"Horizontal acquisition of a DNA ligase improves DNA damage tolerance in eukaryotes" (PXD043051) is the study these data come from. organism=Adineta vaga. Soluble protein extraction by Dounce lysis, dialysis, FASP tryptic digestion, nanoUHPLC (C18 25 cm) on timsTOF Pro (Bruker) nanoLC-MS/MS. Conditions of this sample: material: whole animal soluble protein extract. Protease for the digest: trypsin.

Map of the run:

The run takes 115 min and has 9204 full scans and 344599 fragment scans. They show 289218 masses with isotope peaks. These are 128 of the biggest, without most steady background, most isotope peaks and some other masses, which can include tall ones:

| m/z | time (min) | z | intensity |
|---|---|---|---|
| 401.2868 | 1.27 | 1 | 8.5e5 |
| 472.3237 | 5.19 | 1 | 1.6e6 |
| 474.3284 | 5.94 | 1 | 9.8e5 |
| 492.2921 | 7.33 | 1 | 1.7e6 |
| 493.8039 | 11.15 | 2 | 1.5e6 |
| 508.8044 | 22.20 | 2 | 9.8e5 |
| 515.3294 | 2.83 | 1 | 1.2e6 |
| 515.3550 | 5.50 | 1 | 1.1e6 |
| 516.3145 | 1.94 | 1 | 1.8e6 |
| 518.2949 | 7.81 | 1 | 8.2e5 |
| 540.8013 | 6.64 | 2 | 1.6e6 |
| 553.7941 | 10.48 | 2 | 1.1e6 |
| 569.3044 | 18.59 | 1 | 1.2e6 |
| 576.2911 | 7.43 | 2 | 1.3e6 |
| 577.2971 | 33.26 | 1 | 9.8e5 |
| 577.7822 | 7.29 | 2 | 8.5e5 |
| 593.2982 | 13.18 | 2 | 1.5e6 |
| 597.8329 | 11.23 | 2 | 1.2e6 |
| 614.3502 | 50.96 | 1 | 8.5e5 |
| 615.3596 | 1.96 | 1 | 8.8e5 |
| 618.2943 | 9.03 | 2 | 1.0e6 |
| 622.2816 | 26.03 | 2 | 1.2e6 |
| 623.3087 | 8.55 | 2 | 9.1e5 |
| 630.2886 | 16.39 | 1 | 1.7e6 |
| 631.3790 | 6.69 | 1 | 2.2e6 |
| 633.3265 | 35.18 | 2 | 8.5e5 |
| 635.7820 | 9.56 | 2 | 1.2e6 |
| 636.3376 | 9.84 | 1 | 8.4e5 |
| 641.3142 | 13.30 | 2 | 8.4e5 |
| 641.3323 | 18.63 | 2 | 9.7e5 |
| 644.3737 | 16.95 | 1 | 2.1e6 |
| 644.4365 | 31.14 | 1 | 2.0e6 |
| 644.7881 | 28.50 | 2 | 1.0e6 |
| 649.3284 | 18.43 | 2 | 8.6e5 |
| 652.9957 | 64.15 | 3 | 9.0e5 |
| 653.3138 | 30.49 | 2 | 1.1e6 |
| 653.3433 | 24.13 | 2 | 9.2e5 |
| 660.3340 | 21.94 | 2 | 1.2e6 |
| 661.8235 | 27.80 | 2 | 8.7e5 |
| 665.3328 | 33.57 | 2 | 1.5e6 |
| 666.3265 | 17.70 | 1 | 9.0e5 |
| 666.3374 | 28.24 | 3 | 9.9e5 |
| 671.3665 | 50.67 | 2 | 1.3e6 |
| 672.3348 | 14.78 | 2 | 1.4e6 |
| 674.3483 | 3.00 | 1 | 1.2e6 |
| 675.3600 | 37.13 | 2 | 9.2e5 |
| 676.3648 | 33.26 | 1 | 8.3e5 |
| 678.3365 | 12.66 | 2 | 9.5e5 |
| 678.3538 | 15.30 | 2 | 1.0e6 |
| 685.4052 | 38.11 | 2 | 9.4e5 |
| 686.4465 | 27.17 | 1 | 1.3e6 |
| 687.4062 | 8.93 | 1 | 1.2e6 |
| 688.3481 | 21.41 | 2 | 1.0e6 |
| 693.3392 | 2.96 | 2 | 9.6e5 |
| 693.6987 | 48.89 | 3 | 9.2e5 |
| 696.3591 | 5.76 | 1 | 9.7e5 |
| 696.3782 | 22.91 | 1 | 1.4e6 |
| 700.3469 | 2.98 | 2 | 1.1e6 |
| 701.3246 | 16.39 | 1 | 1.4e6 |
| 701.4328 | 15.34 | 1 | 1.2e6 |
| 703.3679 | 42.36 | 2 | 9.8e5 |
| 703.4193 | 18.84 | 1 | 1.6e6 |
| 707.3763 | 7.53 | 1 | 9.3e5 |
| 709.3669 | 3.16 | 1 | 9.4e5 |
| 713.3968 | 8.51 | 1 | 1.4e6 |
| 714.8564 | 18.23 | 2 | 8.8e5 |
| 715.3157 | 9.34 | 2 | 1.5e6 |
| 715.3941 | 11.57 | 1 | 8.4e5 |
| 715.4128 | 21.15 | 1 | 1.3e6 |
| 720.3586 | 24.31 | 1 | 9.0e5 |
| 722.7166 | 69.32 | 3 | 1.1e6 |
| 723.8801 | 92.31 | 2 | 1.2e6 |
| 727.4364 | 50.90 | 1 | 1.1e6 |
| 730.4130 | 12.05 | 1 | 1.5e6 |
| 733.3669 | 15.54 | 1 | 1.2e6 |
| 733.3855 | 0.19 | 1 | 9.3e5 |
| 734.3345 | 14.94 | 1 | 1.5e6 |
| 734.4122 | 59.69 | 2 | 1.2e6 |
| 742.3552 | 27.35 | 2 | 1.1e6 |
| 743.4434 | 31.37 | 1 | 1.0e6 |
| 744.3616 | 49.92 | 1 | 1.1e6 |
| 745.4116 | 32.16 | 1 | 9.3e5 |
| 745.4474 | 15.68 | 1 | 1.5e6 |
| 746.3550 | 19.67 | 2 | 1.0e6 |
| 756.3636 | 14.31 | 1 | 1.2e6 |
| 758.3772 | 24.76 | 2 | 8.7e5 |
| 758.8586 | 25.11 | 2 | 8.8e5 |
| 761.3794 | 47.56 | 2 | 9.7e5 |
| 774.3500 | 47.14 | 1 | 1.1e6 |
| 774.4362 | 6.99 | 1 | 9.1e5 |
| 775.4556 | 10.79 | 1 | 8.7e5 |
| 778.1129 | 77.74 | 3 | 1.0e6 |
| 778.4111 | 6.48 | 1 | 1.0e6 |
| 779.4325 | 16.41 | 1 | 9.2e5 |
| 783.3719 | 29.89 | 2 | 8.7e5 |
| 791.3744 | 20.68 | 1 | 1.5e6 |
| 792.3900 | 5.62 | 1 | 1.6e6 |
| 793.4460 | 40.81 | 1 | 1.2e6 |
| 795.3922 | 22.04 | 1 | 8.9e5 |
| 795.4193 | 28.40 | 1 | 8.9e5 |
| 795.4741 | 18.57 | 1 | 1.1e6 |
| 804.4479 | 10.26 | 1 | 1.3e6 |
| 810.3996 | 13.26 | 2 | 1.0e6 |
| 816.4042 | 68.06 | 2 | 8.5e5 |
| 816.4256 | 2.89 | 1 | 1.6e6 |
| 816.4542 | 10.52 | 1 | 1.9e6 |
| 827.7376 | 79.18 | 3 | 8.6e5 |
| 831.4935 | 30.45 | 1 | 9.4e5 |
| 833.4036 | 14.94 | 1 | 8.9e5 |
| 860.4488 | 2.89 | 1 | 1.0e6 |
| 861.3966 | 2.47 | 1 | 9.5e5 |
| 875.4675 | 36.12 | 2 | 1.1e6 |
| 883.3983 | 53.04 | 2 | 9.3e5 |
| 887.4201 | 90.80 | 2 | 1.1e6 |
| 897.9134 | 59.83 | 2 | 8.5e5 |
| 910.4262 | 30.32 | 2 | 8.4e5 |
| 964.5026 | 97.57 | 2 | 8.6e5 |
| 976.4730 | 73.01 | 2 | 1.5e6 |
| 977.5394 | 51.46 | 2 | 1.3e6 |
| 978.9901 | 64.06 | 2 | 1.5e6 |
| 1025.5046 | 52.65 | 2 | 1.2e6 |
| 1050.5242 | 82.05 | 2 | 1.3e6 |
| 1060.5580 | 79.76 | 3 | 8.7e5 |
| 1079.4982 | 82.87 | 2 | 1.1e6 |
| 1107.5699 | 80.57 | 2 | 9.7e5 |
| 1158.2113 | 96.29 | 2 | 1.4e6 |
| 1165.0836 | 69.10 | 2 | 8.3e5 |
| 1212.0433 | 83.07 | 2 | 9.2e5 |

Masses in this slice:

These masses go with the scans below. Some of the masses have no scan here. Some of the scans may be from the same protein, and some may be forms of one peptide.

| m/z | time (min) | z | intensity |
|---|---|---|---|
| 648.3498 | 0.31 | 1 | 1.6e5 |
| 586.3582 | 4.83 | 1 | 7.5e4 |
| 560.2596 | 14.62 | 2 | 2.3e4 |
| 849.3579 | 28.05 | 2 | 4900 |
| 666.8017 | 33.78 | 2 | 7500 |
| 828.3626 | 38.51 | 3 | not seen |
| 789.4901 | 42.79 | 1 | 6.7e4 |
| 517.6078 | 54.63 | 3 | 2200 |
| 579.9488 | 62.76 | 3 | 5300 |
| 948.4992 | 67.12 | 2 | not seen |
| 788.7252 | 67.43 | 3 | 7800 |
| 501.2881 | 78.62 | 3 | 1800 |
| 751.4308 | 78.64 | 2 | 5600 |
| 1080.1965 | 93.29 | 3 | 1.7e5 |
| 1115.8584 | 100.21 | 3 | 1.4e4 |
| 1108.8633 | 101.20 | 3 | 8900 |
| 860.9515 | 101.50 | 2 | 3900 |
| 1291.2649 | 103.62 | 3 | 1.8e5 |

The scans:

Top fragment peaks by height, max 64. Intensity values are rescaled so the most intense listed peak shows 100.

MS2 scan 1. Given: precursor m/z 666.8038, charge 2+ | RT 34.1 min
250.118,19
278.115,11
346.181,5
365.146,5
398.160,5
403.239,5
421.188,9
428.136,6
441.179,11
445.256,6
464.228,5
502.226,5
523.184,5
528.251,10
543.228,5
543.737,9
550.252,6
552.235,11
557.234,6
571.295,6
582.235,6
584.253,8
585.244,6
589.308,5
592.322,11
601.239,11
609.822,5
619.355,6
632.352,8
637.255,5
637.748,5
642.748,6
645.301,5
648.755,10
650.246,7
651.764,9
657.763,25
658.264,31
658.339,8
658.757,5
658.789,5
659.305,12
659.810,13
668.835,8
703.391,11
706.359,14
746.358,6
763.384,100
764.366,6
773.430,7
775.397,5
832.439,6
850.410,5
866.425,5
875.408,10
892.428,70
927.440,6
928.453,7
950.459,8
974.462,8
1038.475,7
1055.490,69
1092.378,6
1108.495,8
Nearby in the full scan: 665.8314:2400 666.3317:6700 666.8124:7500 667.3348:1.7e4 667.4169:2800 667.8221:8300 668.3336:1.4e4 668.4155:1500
Peptide: NYYEGNFVNGR - 99%
Protein: Uncharacterized protein (EDS130_LOCUS11737, A0A814NFT1, Adineta ricciae)
Assignments:
ion	m/z
y3	346.181
y4	445.256
y5	592.322
y6	706.359
y7	763.384
y8	892.428
y9	1055.490
y9²⁺	528.251
b2	278.115
b3	441.179
y7-NH3	746.358
y8-NH3	875.408
y9-NH3	1038.475
a2	250.118

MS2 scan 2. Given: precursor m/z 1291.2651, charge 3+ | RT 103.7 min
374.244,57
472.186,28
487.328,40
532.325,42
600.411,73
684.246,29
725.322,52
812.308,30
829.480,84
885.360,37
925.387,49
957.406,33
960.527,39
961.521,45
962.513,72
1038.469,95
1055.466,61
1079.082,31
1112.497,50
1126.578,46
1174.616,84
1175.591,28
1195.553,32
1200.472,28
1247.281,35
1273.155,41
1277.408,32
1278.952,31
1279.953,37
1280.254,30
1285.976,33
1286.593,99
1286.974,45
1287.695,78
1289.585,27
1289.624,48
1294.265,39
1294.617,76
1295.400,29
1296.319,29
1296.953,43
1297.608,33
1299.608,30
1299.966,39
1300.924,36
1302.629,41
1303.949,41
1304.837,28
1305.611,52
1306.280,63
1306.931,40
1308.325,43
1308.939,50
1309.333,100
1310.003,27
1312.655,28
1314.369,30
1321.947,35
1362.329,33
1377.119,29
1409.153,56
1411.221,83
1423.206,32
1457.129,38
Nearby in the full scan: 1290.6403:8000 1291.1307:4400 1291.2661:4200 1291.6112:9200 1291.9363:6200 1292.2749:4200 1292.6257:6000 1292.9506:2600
Peptide: YFWDLC[+57.0215]AVGDANNDGNIDLDEWLDVMNDIIGGLK with an M+1 precursor - 40%; else YFWDLC[+57.0215]AVGDANNDGN[+0.9840]IDLDEWLDVMNDIIGGLK - 15%; else YFWDLC[+57.0215]AVGDANN[+0.9840]DGNIDLDEWLDVMNDIIGGLK - 15%; else YFWDLC[+57.0215]AVGDAN[+0.9840]NDGNIDLDEWLDVMNDIIGGLK - 15%
Protein: a variant or close relative of EF-hand domain-containing protein (BJG266_LOCUS14676, A0A815IEC4, Adineta steineri)
Assignments for the first candidate:
ion	m/z
y4	374.244
y5	487.328
y6	600.411
y8	829.480
y9	960.527
y11	1174.616
y12	1287.695
b5	725.322
b6	885.360
b8	1055.466
b9	1112.497

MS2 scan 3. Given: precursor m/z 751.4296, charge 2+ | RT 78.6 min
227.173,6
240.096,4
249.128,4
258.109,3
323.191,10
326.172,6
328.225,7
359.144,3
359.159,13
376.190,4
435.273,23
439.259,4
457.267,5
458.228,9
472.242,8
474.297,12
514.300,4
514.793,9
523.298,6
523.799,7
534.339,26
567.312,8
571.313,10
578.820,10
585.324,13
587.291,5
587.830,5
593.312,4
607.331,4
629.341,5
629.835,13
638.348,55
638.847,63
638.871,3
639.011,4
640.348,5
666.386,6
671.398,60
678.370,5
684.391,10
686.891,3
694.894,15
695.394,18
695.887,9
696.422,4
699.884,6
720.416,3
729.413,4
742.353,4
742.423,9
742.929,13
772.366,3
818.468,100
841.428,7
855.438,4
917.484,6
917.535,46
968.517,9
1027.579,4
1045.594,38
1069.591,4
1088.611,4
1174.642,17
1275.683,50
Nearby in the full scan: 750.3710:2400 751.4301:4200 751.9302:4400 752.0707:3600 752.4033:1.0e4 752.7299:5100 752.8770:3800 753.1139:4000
Peptide: IITEQVFHVLFR - 99%
Protein: Uncharacterized protein (EDS130_LOCUS11737, A0A814NFT1, Adineta ricciae)
Assignments:
ion	m/z
y3	435.273
y4	534.339
y5	671.398
y6	818.468
y7	917.535
y8	1045.594
y8²⁺	523.298
y9	1174.642
y9²⁺	587.830
y10	1275.683
y10²⁺	638.348
y11²⁺	694.894
b2	227.173
b3	328.225
b4	457.267
b5	585.324
b6	684.391
b8	968.517
y8-NH3²⁺	514.793
y9-H2O²⁺	578.820
y10-H2O²⁺	629.341
y10-NH3²⁺	629.835
b4-H2O	439.259
b5-H2O	567.312
b6-H2O	666.386
p-H2O²⁺	742.423
int EQ-H2O	240.096
int EQ	258.109
int TEQ	359.159
int TEQV	458.228
int ITEQ	472.242
y10²⁺+i	638.847
y11²⁺+i	695.394
p-H2O²⁺+i	742.929

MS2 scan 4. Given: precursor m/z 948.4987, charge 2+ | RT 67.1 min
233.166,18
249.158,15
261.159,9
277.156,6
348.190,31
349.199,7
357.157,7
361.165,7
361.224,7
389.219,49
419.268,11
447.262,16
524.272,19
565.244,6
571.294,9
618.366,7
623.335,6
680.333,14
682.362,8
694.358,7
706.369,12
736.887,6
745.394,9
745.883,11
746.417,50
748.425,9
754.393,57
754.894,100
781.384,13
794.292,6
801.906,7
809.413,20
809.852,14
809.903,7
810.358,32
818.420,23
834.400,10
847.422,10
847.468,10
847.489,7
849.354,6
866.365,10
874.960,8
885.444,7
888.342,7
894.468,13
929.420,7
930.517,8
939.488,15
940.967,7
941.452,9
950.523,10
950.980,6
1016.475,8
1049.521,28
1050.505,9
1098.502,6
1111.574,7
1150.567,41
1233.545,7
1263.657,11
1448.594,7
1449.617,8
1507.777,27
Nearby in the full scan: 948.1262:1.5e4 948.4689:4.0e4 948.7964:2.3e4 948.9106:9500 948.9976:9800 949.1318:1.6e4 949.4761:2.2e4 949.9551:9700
Peptide: not identified

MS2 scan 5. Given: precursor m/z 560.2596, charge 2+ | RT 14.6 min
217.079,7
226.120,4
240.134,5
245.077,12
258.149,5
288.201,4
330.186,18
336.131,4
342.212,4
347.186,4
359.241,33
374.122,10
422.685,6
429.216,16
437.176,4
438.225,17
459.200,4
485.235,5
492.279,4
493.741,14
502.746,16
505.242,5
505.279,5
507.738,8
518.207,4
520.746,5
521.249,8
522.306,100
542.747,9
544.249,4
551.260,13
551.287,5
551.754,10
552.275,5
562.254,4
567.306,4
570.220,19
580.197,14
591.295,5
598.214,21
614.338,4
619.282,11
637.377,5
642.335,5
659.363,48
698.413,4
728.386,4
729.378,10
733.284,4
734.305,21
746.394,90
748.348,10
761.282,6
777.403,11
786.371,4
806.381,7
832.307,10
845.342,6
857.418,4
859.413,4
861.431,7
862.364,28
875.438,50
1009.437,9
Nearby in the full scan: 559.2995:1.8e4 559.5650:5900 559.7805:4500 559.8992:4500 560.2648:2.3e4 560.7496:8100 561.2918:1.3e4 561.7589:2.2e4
Peptide: DEESHYALR - 99%
Protein: Uncharacterized protein (EDS130_LOCUS11737, A0A814NFT1, Adineta ricciae)
Assignments:
ion	m/z
y2	288.201
y3	359.241
y4	522.306
y5	659.363
y5²⁺	330.186
y6	746.394
y7	875.438
y7²⁺	438.225
y8²⁺	502.746
b2	245.077
b3	374.122
b5	598.214
b6	761.282
b7	832.307
y3-NH3	342.212
y4-NH3	505.279
y5-NH3	642.335
y6-H2O	728.386
y6-NH3	729.378
y7-H2O	857.418
y7-H2O²⁺	429.216
y8-H2O²⁺	493.741
b5-H2O	580.197
a2	217.079
a5	570.220
a6	733.284
p-H2O²⁺	551.260
p-NH3²⁺	551.754
int SHYA	459.200

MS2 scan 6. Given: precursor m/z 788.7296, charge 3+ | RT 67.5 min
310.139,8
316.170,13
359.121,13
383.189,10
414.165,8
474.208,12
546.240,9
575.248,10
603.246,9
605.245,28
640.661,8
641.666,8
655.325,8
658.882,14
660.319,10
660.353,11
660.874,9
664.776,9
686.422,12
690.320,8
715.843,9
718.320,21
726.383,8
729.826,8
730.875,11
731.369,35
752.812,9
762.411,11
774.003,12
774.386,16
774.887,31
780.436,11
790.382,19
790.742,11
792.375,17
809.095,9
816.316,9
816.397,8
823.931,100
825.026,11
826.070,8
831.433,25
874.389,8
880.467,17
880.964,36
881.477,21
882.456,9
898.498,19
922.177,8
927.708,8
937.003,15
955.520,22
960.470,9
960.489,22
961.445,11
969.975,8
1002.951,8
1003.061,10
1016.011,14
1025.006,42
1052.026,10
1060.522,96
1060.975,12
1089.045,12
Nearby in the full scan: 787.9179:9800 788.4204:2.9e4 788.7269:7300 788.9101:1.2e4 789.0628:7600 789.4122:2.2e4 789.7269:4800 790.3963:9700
Peptide: MIAEC[+57.0215]LPTENIHGPDEGILVR - 90%
Protein: Uncharacterized protein (EDS130_LOCUS11737, A0A814NFT1, Adineta ricciae)
Assignments:
ion	m/z
y6	686.422
y8	898.498
y9	955.520
y12²⁺	660.353
y15²⁺	823.931
y16²⁺	880.467
y17²⁺	960.489
y18²⁺	1025.006
y19²⁺	1060.522
b3	316.170
b5	605.245
b6	718.320
y8-NH3	881.477
y18-H2O²⁺	1016.011
y19-NH3²⁺	1052.026
y16²⁺+i	880.964

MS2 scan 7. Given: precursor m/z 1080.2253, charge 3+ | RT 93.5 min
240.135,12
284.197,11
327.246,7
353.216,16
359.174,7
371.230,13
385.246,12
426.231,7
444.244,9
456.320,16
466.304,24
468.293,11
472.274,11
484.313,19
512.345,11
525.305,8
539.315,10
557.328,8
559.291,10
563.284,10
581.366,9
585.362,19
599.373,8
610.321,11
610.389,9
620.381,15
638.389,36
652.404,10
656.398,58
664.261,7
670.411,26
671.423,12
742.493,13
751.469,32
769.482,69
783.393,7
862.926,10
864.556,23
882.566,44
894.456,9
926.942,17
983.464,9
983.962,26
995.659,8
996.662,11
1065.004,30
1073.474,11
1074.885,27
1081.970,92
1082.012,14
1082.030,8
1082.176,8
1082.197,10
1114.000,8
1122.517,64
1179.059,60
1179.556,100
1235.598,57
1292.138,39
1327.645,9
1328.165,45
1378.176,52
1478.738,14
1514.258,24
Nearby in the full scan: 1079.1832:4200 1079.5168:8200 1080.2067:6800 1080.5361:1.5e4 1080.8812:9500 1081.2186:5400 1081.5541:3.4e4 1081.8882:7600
Peptide: YGGSTSLTQYNEHYDRKGIWLIAPLISR - 60%
Protein: Mediator complex subunit Med12 domain-containing protein (KXQ929_LOCUS8065, A0A818RF71, Adineta steineri), if the peptide is right
Assignments:
ion	m/z
y5	585.362
y6	656.398
y7	769.482
y7²⁺	385.246
y8	882.566
b20²⁺	1179.059
b21²⁺	1235.598
b22²⁺	1292.138
b23²⁺	1327.645
y6-H2O	638.389
y7-H2O	751.469
y8-H2O	864.556
int YDRK	563.284
b20²⁺+i	1179.556

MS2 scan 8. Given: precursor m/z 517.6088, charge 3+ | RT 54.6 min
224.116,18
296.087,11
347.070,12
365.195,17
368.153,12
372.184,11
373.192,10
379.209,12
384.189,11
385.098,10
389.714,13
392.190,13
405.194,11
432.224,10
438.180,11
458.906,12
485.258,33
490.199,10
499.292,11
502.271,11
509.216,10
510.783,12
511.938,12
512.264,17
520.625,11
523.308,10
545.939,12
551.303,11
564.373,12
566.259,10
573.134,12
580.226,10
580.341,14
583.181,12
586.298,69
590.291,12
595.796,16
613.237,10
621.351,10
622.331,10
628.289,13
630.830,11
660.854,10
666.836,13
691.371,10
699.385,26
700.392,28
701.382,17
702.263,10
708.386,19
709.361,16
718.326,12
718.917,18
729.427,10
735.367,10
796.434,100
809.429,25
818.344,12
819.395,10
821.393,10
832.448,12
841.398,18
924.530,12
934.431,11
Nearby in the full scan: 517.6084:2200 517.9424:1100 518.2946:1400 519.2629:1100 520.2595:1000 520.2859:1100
Peptide: HNIFDKPLTYFR - 99%
Protein: a variant or close relative of Mediator complex subunit Med12 domain-containing protein (KXQ929_LOCUS8065, A0A818RF71, Adineta steineri)
Assignments:
ion	m/z
y3	485.258
y4	586.298
y5	699.385
y6	796.434
y7	924.530
b3	365.195
b4	512.264
y6-H2O²⁺	389.714
a2	224.116
p-NH3³⁺	511.938

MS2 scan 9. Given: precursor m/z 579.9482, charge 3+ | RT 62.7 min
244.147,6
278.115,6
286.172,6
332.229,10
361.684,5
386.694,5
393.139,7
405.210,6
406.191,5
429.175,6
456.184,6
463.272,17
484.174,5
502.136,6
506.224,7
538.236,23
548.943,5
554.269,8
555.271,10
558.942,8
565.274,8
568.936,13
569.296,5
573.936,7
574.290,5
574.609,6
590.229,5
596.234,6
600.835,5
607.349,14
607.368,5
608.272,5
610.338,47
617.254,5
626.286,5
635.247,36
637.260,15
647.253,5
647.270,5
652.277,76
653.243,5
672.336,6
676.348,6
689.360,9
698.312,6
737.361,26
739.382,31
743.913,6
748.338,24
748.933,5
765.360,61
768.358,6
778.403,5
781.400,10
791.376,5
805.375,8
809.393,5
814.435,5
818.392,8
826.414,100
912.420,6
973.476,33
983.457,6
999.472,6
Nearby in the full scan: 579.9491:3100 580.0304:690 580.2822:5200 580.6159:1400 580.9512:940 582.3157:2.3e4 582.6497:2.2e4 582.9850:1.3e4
Peptide: KMDYNLFSEFMK[+57.0215]K - 65%; else KMDYNLFSEFMKK[+57.0215] - 5%
Localization is not certain.
Protein: a variant or close relative of EF-hand domain-containing protein (BJG266_LOCUS14676, A0A815IEC4, Adineta steineri), if the peptide is right
Assignments for the first candidate:
ion	m/z
y2	332.229
y3	463.272
y4	610.338
y5	739.382
y6	826.414
y7	973.476
y12²⁺	805.375
b4	538.236
b5	652.277
b6	765.360
b8	999.472
y5-NH3²⁺	361.684
y6-NH3	809.393
b5-NH3	635.247
b6-NH3	748.338
int YN	278.115
int DYN	393.139
int DYNL	506.224

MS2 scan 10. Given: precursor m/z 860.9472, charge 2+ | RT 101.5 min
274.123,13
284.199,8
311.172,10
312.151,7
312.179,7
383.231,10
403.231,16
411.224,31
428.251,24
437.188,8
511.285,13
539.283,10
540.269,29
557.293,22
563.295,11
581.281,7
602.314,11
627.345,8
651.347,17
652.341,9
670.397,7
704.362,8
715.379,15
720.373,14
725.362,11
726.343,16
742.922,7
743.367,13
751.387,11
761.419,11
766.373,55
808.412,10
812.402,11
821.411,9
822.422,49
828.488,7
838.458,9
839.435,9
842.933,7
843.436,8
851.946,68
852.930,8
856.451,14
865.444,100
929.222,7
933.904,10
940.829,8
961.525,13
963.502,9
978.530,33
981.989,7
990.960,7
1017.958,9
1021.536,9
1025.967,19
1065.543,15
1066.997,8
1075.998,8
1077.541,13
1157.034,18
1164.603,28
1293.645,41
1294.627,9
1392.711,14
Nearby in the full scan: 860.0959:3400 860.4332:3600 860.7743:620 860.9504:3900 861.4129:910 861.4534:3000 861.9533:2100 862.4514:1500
Peptide: QTVVEWIVDTFIDR - 99%
Protein: Mediator complex subunit Med12 domain-containing protein (KXQ929_LOCUS8065, A0A818RF71, Adineta steineri)
Assignments:
ion	m/z
y3	403.231
y5	651.347
y6	766.373
y7	865.444
y8	978.530
y9	1164.603
y10	1293.645
y11	1392.711
b4	428.251
b5	557.293
b6	743.367
b7	856.451
b3-H2O	311.172
b3-NH3	312.151
b4-NH3	411.224
b5-H2O	539.283
b5-NH3	540.269
b6-H2O	725.362
b6-NH3	726.343
b7-NH3	839.435
a6	715.379
p-H2O²⁺	851.946

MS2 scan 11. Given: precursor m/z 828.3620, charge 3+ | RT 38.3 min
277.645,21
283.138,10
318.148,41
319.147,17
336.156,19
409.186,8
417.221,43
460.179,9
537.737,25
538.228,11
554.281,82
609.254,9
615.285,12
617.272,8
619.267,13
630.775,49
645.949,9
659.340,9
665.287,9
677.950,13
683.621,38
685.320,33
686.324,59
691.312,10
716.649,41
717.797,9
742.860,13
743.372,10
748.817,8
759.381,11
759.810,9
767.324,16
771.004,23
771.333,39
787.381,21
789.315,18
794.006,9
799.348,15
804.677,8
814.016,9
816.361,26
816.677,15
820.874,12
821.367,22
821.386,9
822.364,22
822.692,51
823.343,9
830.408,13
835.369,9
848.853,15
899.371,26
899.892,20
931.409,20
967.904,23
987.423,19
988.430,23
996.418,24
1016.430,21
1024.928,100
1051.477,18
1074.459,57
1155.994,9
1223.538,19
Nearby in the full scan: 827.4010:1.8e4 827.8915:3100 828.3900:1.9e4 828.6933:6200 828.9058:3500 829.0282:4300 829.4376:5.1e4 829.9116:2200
Peptide: ATYVGGHTYTGDWSGNMMHGQGR - 99%
Protein: Uncharacterized protein (EDS130_LOCUS11737, A0A814NFT1, Adineta ricciae)
Assignments:
ion	m/z
y4	417.221
y5	554.281
y5²⁺	277.645
y6	685.320
y7	816.361
y9	987.423
y10	1074.459
y10²⁺	537.737
y11²⁺	630.775
y14²⁺	767.324
y15²⁺	848.853
y16²⁺	899.371
y17²⁺	967.904
y18²⁺	996.418
y19²⁺	1024.928
y20³⁺	716.649
y21²⁺	1155.994
y21³⁺	771.004
y22³⁺	804.677
b3	336.156
b7	686.324
b8	787.381
b10	1051.477
b12	1223.538
b14²⁺	748.817
b17²⁺	899.892
y7-NH3	799.348
y19-NH3²⁺	1016.430
b3-H2O	318.148
a8	759.381
p-H2O³⁺	822.364
p-NH3³⁺	822.692
y21³⁺+i	771.333
y9+i	988.430

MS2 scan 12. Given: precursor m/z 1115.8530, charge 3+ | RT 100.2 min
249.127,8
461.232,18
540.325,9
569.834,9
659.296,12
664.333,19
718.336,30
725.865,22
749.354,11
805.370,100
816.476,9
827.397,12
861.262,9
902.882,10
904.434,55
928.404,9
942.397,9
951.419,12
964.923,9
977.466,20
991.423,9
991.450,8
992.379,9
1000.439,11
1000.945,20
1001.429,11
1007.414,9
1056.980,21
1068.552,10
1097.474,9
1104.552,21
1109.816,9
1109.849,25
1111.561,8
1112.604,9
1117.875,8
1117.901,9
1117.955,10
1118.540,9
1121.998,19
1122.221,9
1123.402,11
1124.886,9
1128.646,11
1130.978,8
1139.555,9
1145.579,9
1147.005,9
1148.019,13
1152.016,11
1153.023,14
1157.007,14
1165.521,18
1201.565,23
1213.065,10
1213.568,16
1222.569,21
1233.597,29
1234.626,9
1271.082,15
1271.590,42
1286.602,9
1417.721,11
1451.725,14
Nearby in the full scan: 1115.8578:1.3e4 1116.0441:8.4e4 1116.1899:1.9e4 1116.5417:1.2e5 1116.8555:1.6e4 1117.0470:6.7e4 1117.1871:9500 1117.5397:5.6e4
Peptide: TLDTNNDGLVNWTDFEAAIESIVSQEDAQK plus a sodium ion in place of a proton (+21.982 Da), site not determined - 40%
Protein: a variant or close relative of EF-hand domain-containing protein (BJG266_LOCUS14676, A0A815IEC4, Adineta steineri), if the peptide is right
Assignments:
ion	m/z
y4	461.232
y6	718.336
y7	805.370
y8	904.434
y10	1104.552
y11	1233.597
y13	1417.721
y20²⁺	1152.016
y21²⁺	1201.565
y23²⁺	1286.602
b6	659.296
b11-H2O	1139.555
p-H2O³⁺	1109.849

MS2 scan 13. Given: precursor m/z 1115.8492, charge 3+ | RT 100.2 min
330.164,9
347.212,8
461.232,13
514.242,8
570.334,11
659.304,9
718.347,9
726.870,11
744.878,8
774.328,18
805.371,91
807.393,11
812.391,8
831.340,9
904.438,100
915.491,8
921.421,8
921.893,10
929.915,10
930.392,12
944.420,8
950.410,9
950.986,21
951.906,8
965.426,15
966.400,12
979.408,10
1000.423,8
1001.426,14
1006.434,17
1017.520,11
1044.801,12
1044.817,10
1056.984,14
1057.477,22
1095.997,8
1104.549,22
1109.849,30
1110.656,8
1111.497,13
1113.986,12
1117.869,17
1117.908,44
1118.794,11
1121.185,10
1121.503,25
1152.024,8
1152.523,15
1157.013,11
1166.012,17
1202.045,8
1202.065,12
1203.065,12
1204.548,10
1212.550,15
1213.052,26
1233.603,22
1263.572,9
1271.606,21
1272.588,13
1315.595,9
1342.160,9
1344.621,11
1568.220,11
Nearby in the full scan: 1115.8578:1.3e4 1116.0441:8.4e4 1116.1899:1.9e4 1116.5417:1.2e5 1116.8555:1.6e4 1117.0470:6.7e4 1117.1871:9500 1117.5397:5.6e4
Peptide: TLDTNNDGLVNWTDFEAAIESIVSQEDAQK with a sodium ion in place of a proton (+21.982 Da) (unlocalised) - 40%
Protein: a variant or close relative of EF-hand domain-containing protein (BJG266_LOCUS14676, A0A815IEC4, Adineta steineri), if the peptide is right
Assignments:
ion	m/z
y4	461.232
y6	718.347
y7	805.371
y8	904.438
y9	1017.520
y10	1104.549
y11	1233.603
y14²⁺	744.878
y20²⁺	1152.024
b3	330.164
b6	659.304
b7	774.328
b8	831.340
b9	944.420
p-H2O³⁺	1109.849
y20²⁺+i	1152.523

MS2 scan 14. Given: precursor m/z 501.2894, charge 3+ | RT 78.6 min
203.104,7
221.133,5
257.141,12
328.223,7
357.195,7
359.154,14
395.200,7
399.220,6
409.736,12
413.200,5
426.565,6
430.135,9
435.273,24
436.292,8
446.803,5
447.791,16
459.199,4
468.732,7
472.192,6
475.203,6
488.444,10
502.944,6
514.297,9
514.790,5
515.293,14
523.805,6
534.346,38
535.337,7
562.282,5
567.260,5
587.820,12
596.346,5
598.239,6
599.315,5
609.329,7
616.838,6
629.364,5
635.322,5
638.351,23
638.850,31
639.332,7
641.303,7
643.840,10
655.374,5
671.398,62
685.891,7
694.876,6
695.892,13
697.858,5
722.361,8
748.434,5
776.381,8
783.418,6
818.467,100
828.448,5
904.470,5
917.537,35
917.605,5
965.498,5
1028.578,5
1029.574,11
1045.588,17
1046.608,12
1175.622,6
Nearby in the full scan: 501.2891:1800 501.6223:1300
Same neutral mass as scan 3, in a different charge state and at about the same time. Shared peaks include scan 3's y3, y4, y5, y6, y7, y8, y9²⁺ and y10²⁺.
Peptide: IITEQVFHVLFR - 99%
Protein: Uncharacterized protein (EDS130_LOCUS11737, A0A814NFT1, Adineta ricciae)
Assignments:
ion	m/z
y3	435.273
y4	534.346
y5	671.398
y6	818.467
y6²⁺	409.736
y7	917.537
y8	1045.588
y9²⁺	587.820
y10²⁺	638.351
y11²⁺	694.876
b3	328.223
y8-NH3	1028.578
y8-NH3²⁺	514.790
y11-H2O²⁺	685.891
b11-H2O²⁺	655.374
int TEQ	359.154
y10²⁺+i	638.850

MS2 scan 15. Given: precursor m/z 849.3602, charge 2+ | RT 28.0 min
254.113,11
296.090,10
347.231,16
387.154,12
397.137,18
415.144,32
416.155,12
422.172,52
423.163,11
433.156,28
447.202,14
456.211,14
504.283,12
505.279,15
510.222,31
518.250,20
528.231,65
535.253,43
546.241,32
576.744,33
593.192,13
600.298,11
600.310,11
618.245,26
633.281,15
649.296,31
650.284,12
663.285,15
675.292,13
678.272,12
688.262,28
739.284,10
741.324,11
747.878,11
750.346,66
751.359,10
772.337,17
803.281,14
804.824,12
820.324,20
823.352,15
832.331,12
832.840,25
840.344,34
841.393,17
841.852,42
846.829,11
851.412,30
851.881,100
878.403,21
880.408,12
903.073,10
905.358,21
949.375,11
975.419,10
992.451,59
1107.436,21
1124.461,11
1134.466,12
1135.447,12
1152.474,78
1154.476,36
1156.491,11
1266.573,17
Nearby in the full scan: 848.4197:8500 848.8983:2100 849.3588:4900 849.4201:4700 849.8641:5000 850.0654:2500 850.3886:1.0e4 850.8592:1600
Peptide: ESDTLC[+57.0215]NQTNLC[+57.0215]DK - 99%
Protein: Mediator complex subunit Med12 domain-containing protein (KXQ929_LOCUS8065, A0A818RF71, Adineta steineri)
Assignments:
ion	m/z
y3	422.172
y4	535.253
y5	649.296
y6	750.346
y7	878.403
y8	992.451
y9	1152.474
y9²⁺	576.744
y10²⁺	633.281
y12²⁺	741.324
b4	433.156
b5	546.241
b7	820.324
y8-NH3	975.419
y9-H2O	1134.466
y9-NH3	1135.447
y11-NH3²⁺	675.292
b4-H2O	415.144
b5-H2O	528.231
b6-H2O	688.262
b7-NH3	803.281
a5	518.250
p-H2O²⁺	840.344

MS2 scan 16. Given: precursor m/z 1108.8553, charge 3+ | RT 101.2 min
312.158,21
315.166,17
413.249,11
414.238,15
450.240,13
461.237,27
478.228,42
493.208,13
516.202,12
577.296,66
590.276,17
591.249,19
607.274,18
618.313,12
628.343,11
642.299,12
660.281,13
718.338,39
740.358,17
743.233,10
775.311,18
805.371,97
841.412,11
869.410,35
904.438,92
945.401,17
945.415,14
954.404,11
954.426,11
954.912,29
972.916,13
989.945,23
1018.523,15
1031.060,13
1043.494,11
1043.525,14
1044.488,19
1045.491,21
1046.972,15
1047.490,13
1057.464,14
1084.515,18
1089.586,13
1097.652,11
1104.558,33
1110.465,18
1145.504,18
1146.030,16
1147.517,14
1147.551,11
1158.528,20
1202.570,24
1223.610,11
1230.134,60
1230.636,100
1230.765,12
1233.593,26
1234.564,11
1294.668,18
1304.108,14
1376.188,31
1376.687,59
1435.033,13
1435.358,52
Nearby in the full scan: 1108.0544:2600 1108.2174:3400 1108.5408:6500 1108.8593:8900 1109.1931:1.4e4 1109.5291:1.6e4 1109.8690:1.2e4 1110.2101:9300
Peptide: TLDTNN[+0.9840]DGLVNWTDFEAAIESIVSQEDAQK - 50%; else TLDTN[+0.9840]NDGLVNWTDFEAAIESIVSQEDAQK - 40%
Localization is not certain.
Protein: a variant or close relative of EF-hand domain-containing protein (BJG266_LOCUS14676, A0A815IEC4, Adineta steineri)
Assignments for the first candidate:
ion	m/z
y4	461.237
y5	590.276
y6	718.338
y7	805.371
y8	904.438
y10	1104.558
y11	1233.593
b6	660.281
b7	775.311
b9	945.415
b10	1044.488
b11	1158.528
b3-H2O	312.158
int VSQ	315.166
b10+i	1045.491

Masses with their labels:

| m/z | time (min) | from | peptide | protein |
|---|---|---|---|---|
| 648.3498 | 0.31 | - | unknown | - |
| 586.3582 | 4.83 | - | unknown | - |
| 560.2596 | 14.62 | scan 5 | DEESHYALR | Uncharacterized protein (A0A814NFT1) |
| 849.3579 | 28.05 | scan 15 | ESDTLC[+57.0215]NQTNLC[+57.0215]DK | Mediator complex subunit Med12 domain-containing protein (A0A818RF71) |
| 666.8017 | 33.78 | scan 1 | NYYEGNFVNGR | Uncharacterized protein (A0A814NFT1) |
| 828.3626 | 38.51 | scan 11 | ATYVGGHTYTGDWSGNMMHGQGR | Uncharacterized protein (A0A814NFT1) |
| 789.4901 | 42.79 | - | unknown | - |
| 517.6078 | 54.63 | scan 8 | HNIFDKPLTYFR | a variant or close relative of Mediator complex subunit Med12 domain-containing protein (A0A818RF71) |
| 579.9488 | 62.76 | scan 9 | KMDYNLFSEFMK[+57.0215]K (uncertain) | a variant or close relative of EF-hand domain-containing protein (A0A815IEC4), if the peptide is right |
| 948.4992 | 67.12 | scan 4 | unknown | - |
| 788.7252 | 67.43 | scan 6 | MIAEC[+57.0215]LPTENIHGPDEGILVR | Uncharacterized protein (A0A814NFT1) |
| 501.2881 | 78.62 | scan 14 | IITEQVFHVLFR | Uncharacterized protein (A0A814NFT1) |
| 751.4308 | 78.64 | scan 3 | IITEQVFHVLFR | Uncharacterized protein (A0A814NFT1) |
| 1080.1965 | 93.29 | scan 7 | YGGSTSLTQYNEHYDRKGIWLIAPLISR (uncertain) | Mediator complex subunit Med12 domain-containing protein (A0A818RF71), if the peptide is right |
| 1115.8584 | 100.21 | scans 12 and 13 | TLDTNNDGLVNWTDFEAAIESIVSQEDAQK, carrying a sodium ion in place of a proton (+21.982 Da) at an undetermined site (only a guess) | a variant or close relative of EF-hand domain-containing protein (A0A815IEC4), if the peptide is right |
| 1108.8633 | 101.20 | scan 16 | TLDTNN[+0.9840]DGLVNWTDFEAAIESIVSQEDAQK (site uncertain) | a variant or close relative of EF-hand domain-containing protein (A0A815IEC4) |
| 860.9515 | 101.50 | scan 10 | QTVVEWIVDTFIDR | Mediator complex subunit Med12 domain-containing protein (A0A818RF71) |
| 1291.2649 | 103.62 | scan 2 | YFWDLC[+57.0215]AVGDANNDGNIDLDEWLDVMNDIIGGLK with an M+1 precursor (modification uncertain) | a variant or close relative of EF-hand domain-containing protein (A0A815IEC4) |

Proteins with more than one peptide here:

- Scans 1, 3, 5, 6, 11 and 14: 5 peptides of Uncharacterized protein (EDS130_LOCUS11737, A0A814NFT1, Adineta ricciae). These scans cover residues 137-159, 309-328, 445-456 and 512-532 of its 841 residues.
- Scans 2 and 16: 2 peptides of EF-hand domain-containing protein (BJG266_LOCUS14676, A0A815IEC4, Adineta steineri) or of its close relatives. Scans 9, 12 and 13 may belong here too.
- Scans 8, 10 and 15: 3 peptides of Mediator complex subunit Med12 domain-containing protein (KXQ929_LOCUS8065, A0A818RF71, Adineta steineri) or of its close relatives. Scan 7 may belong here too.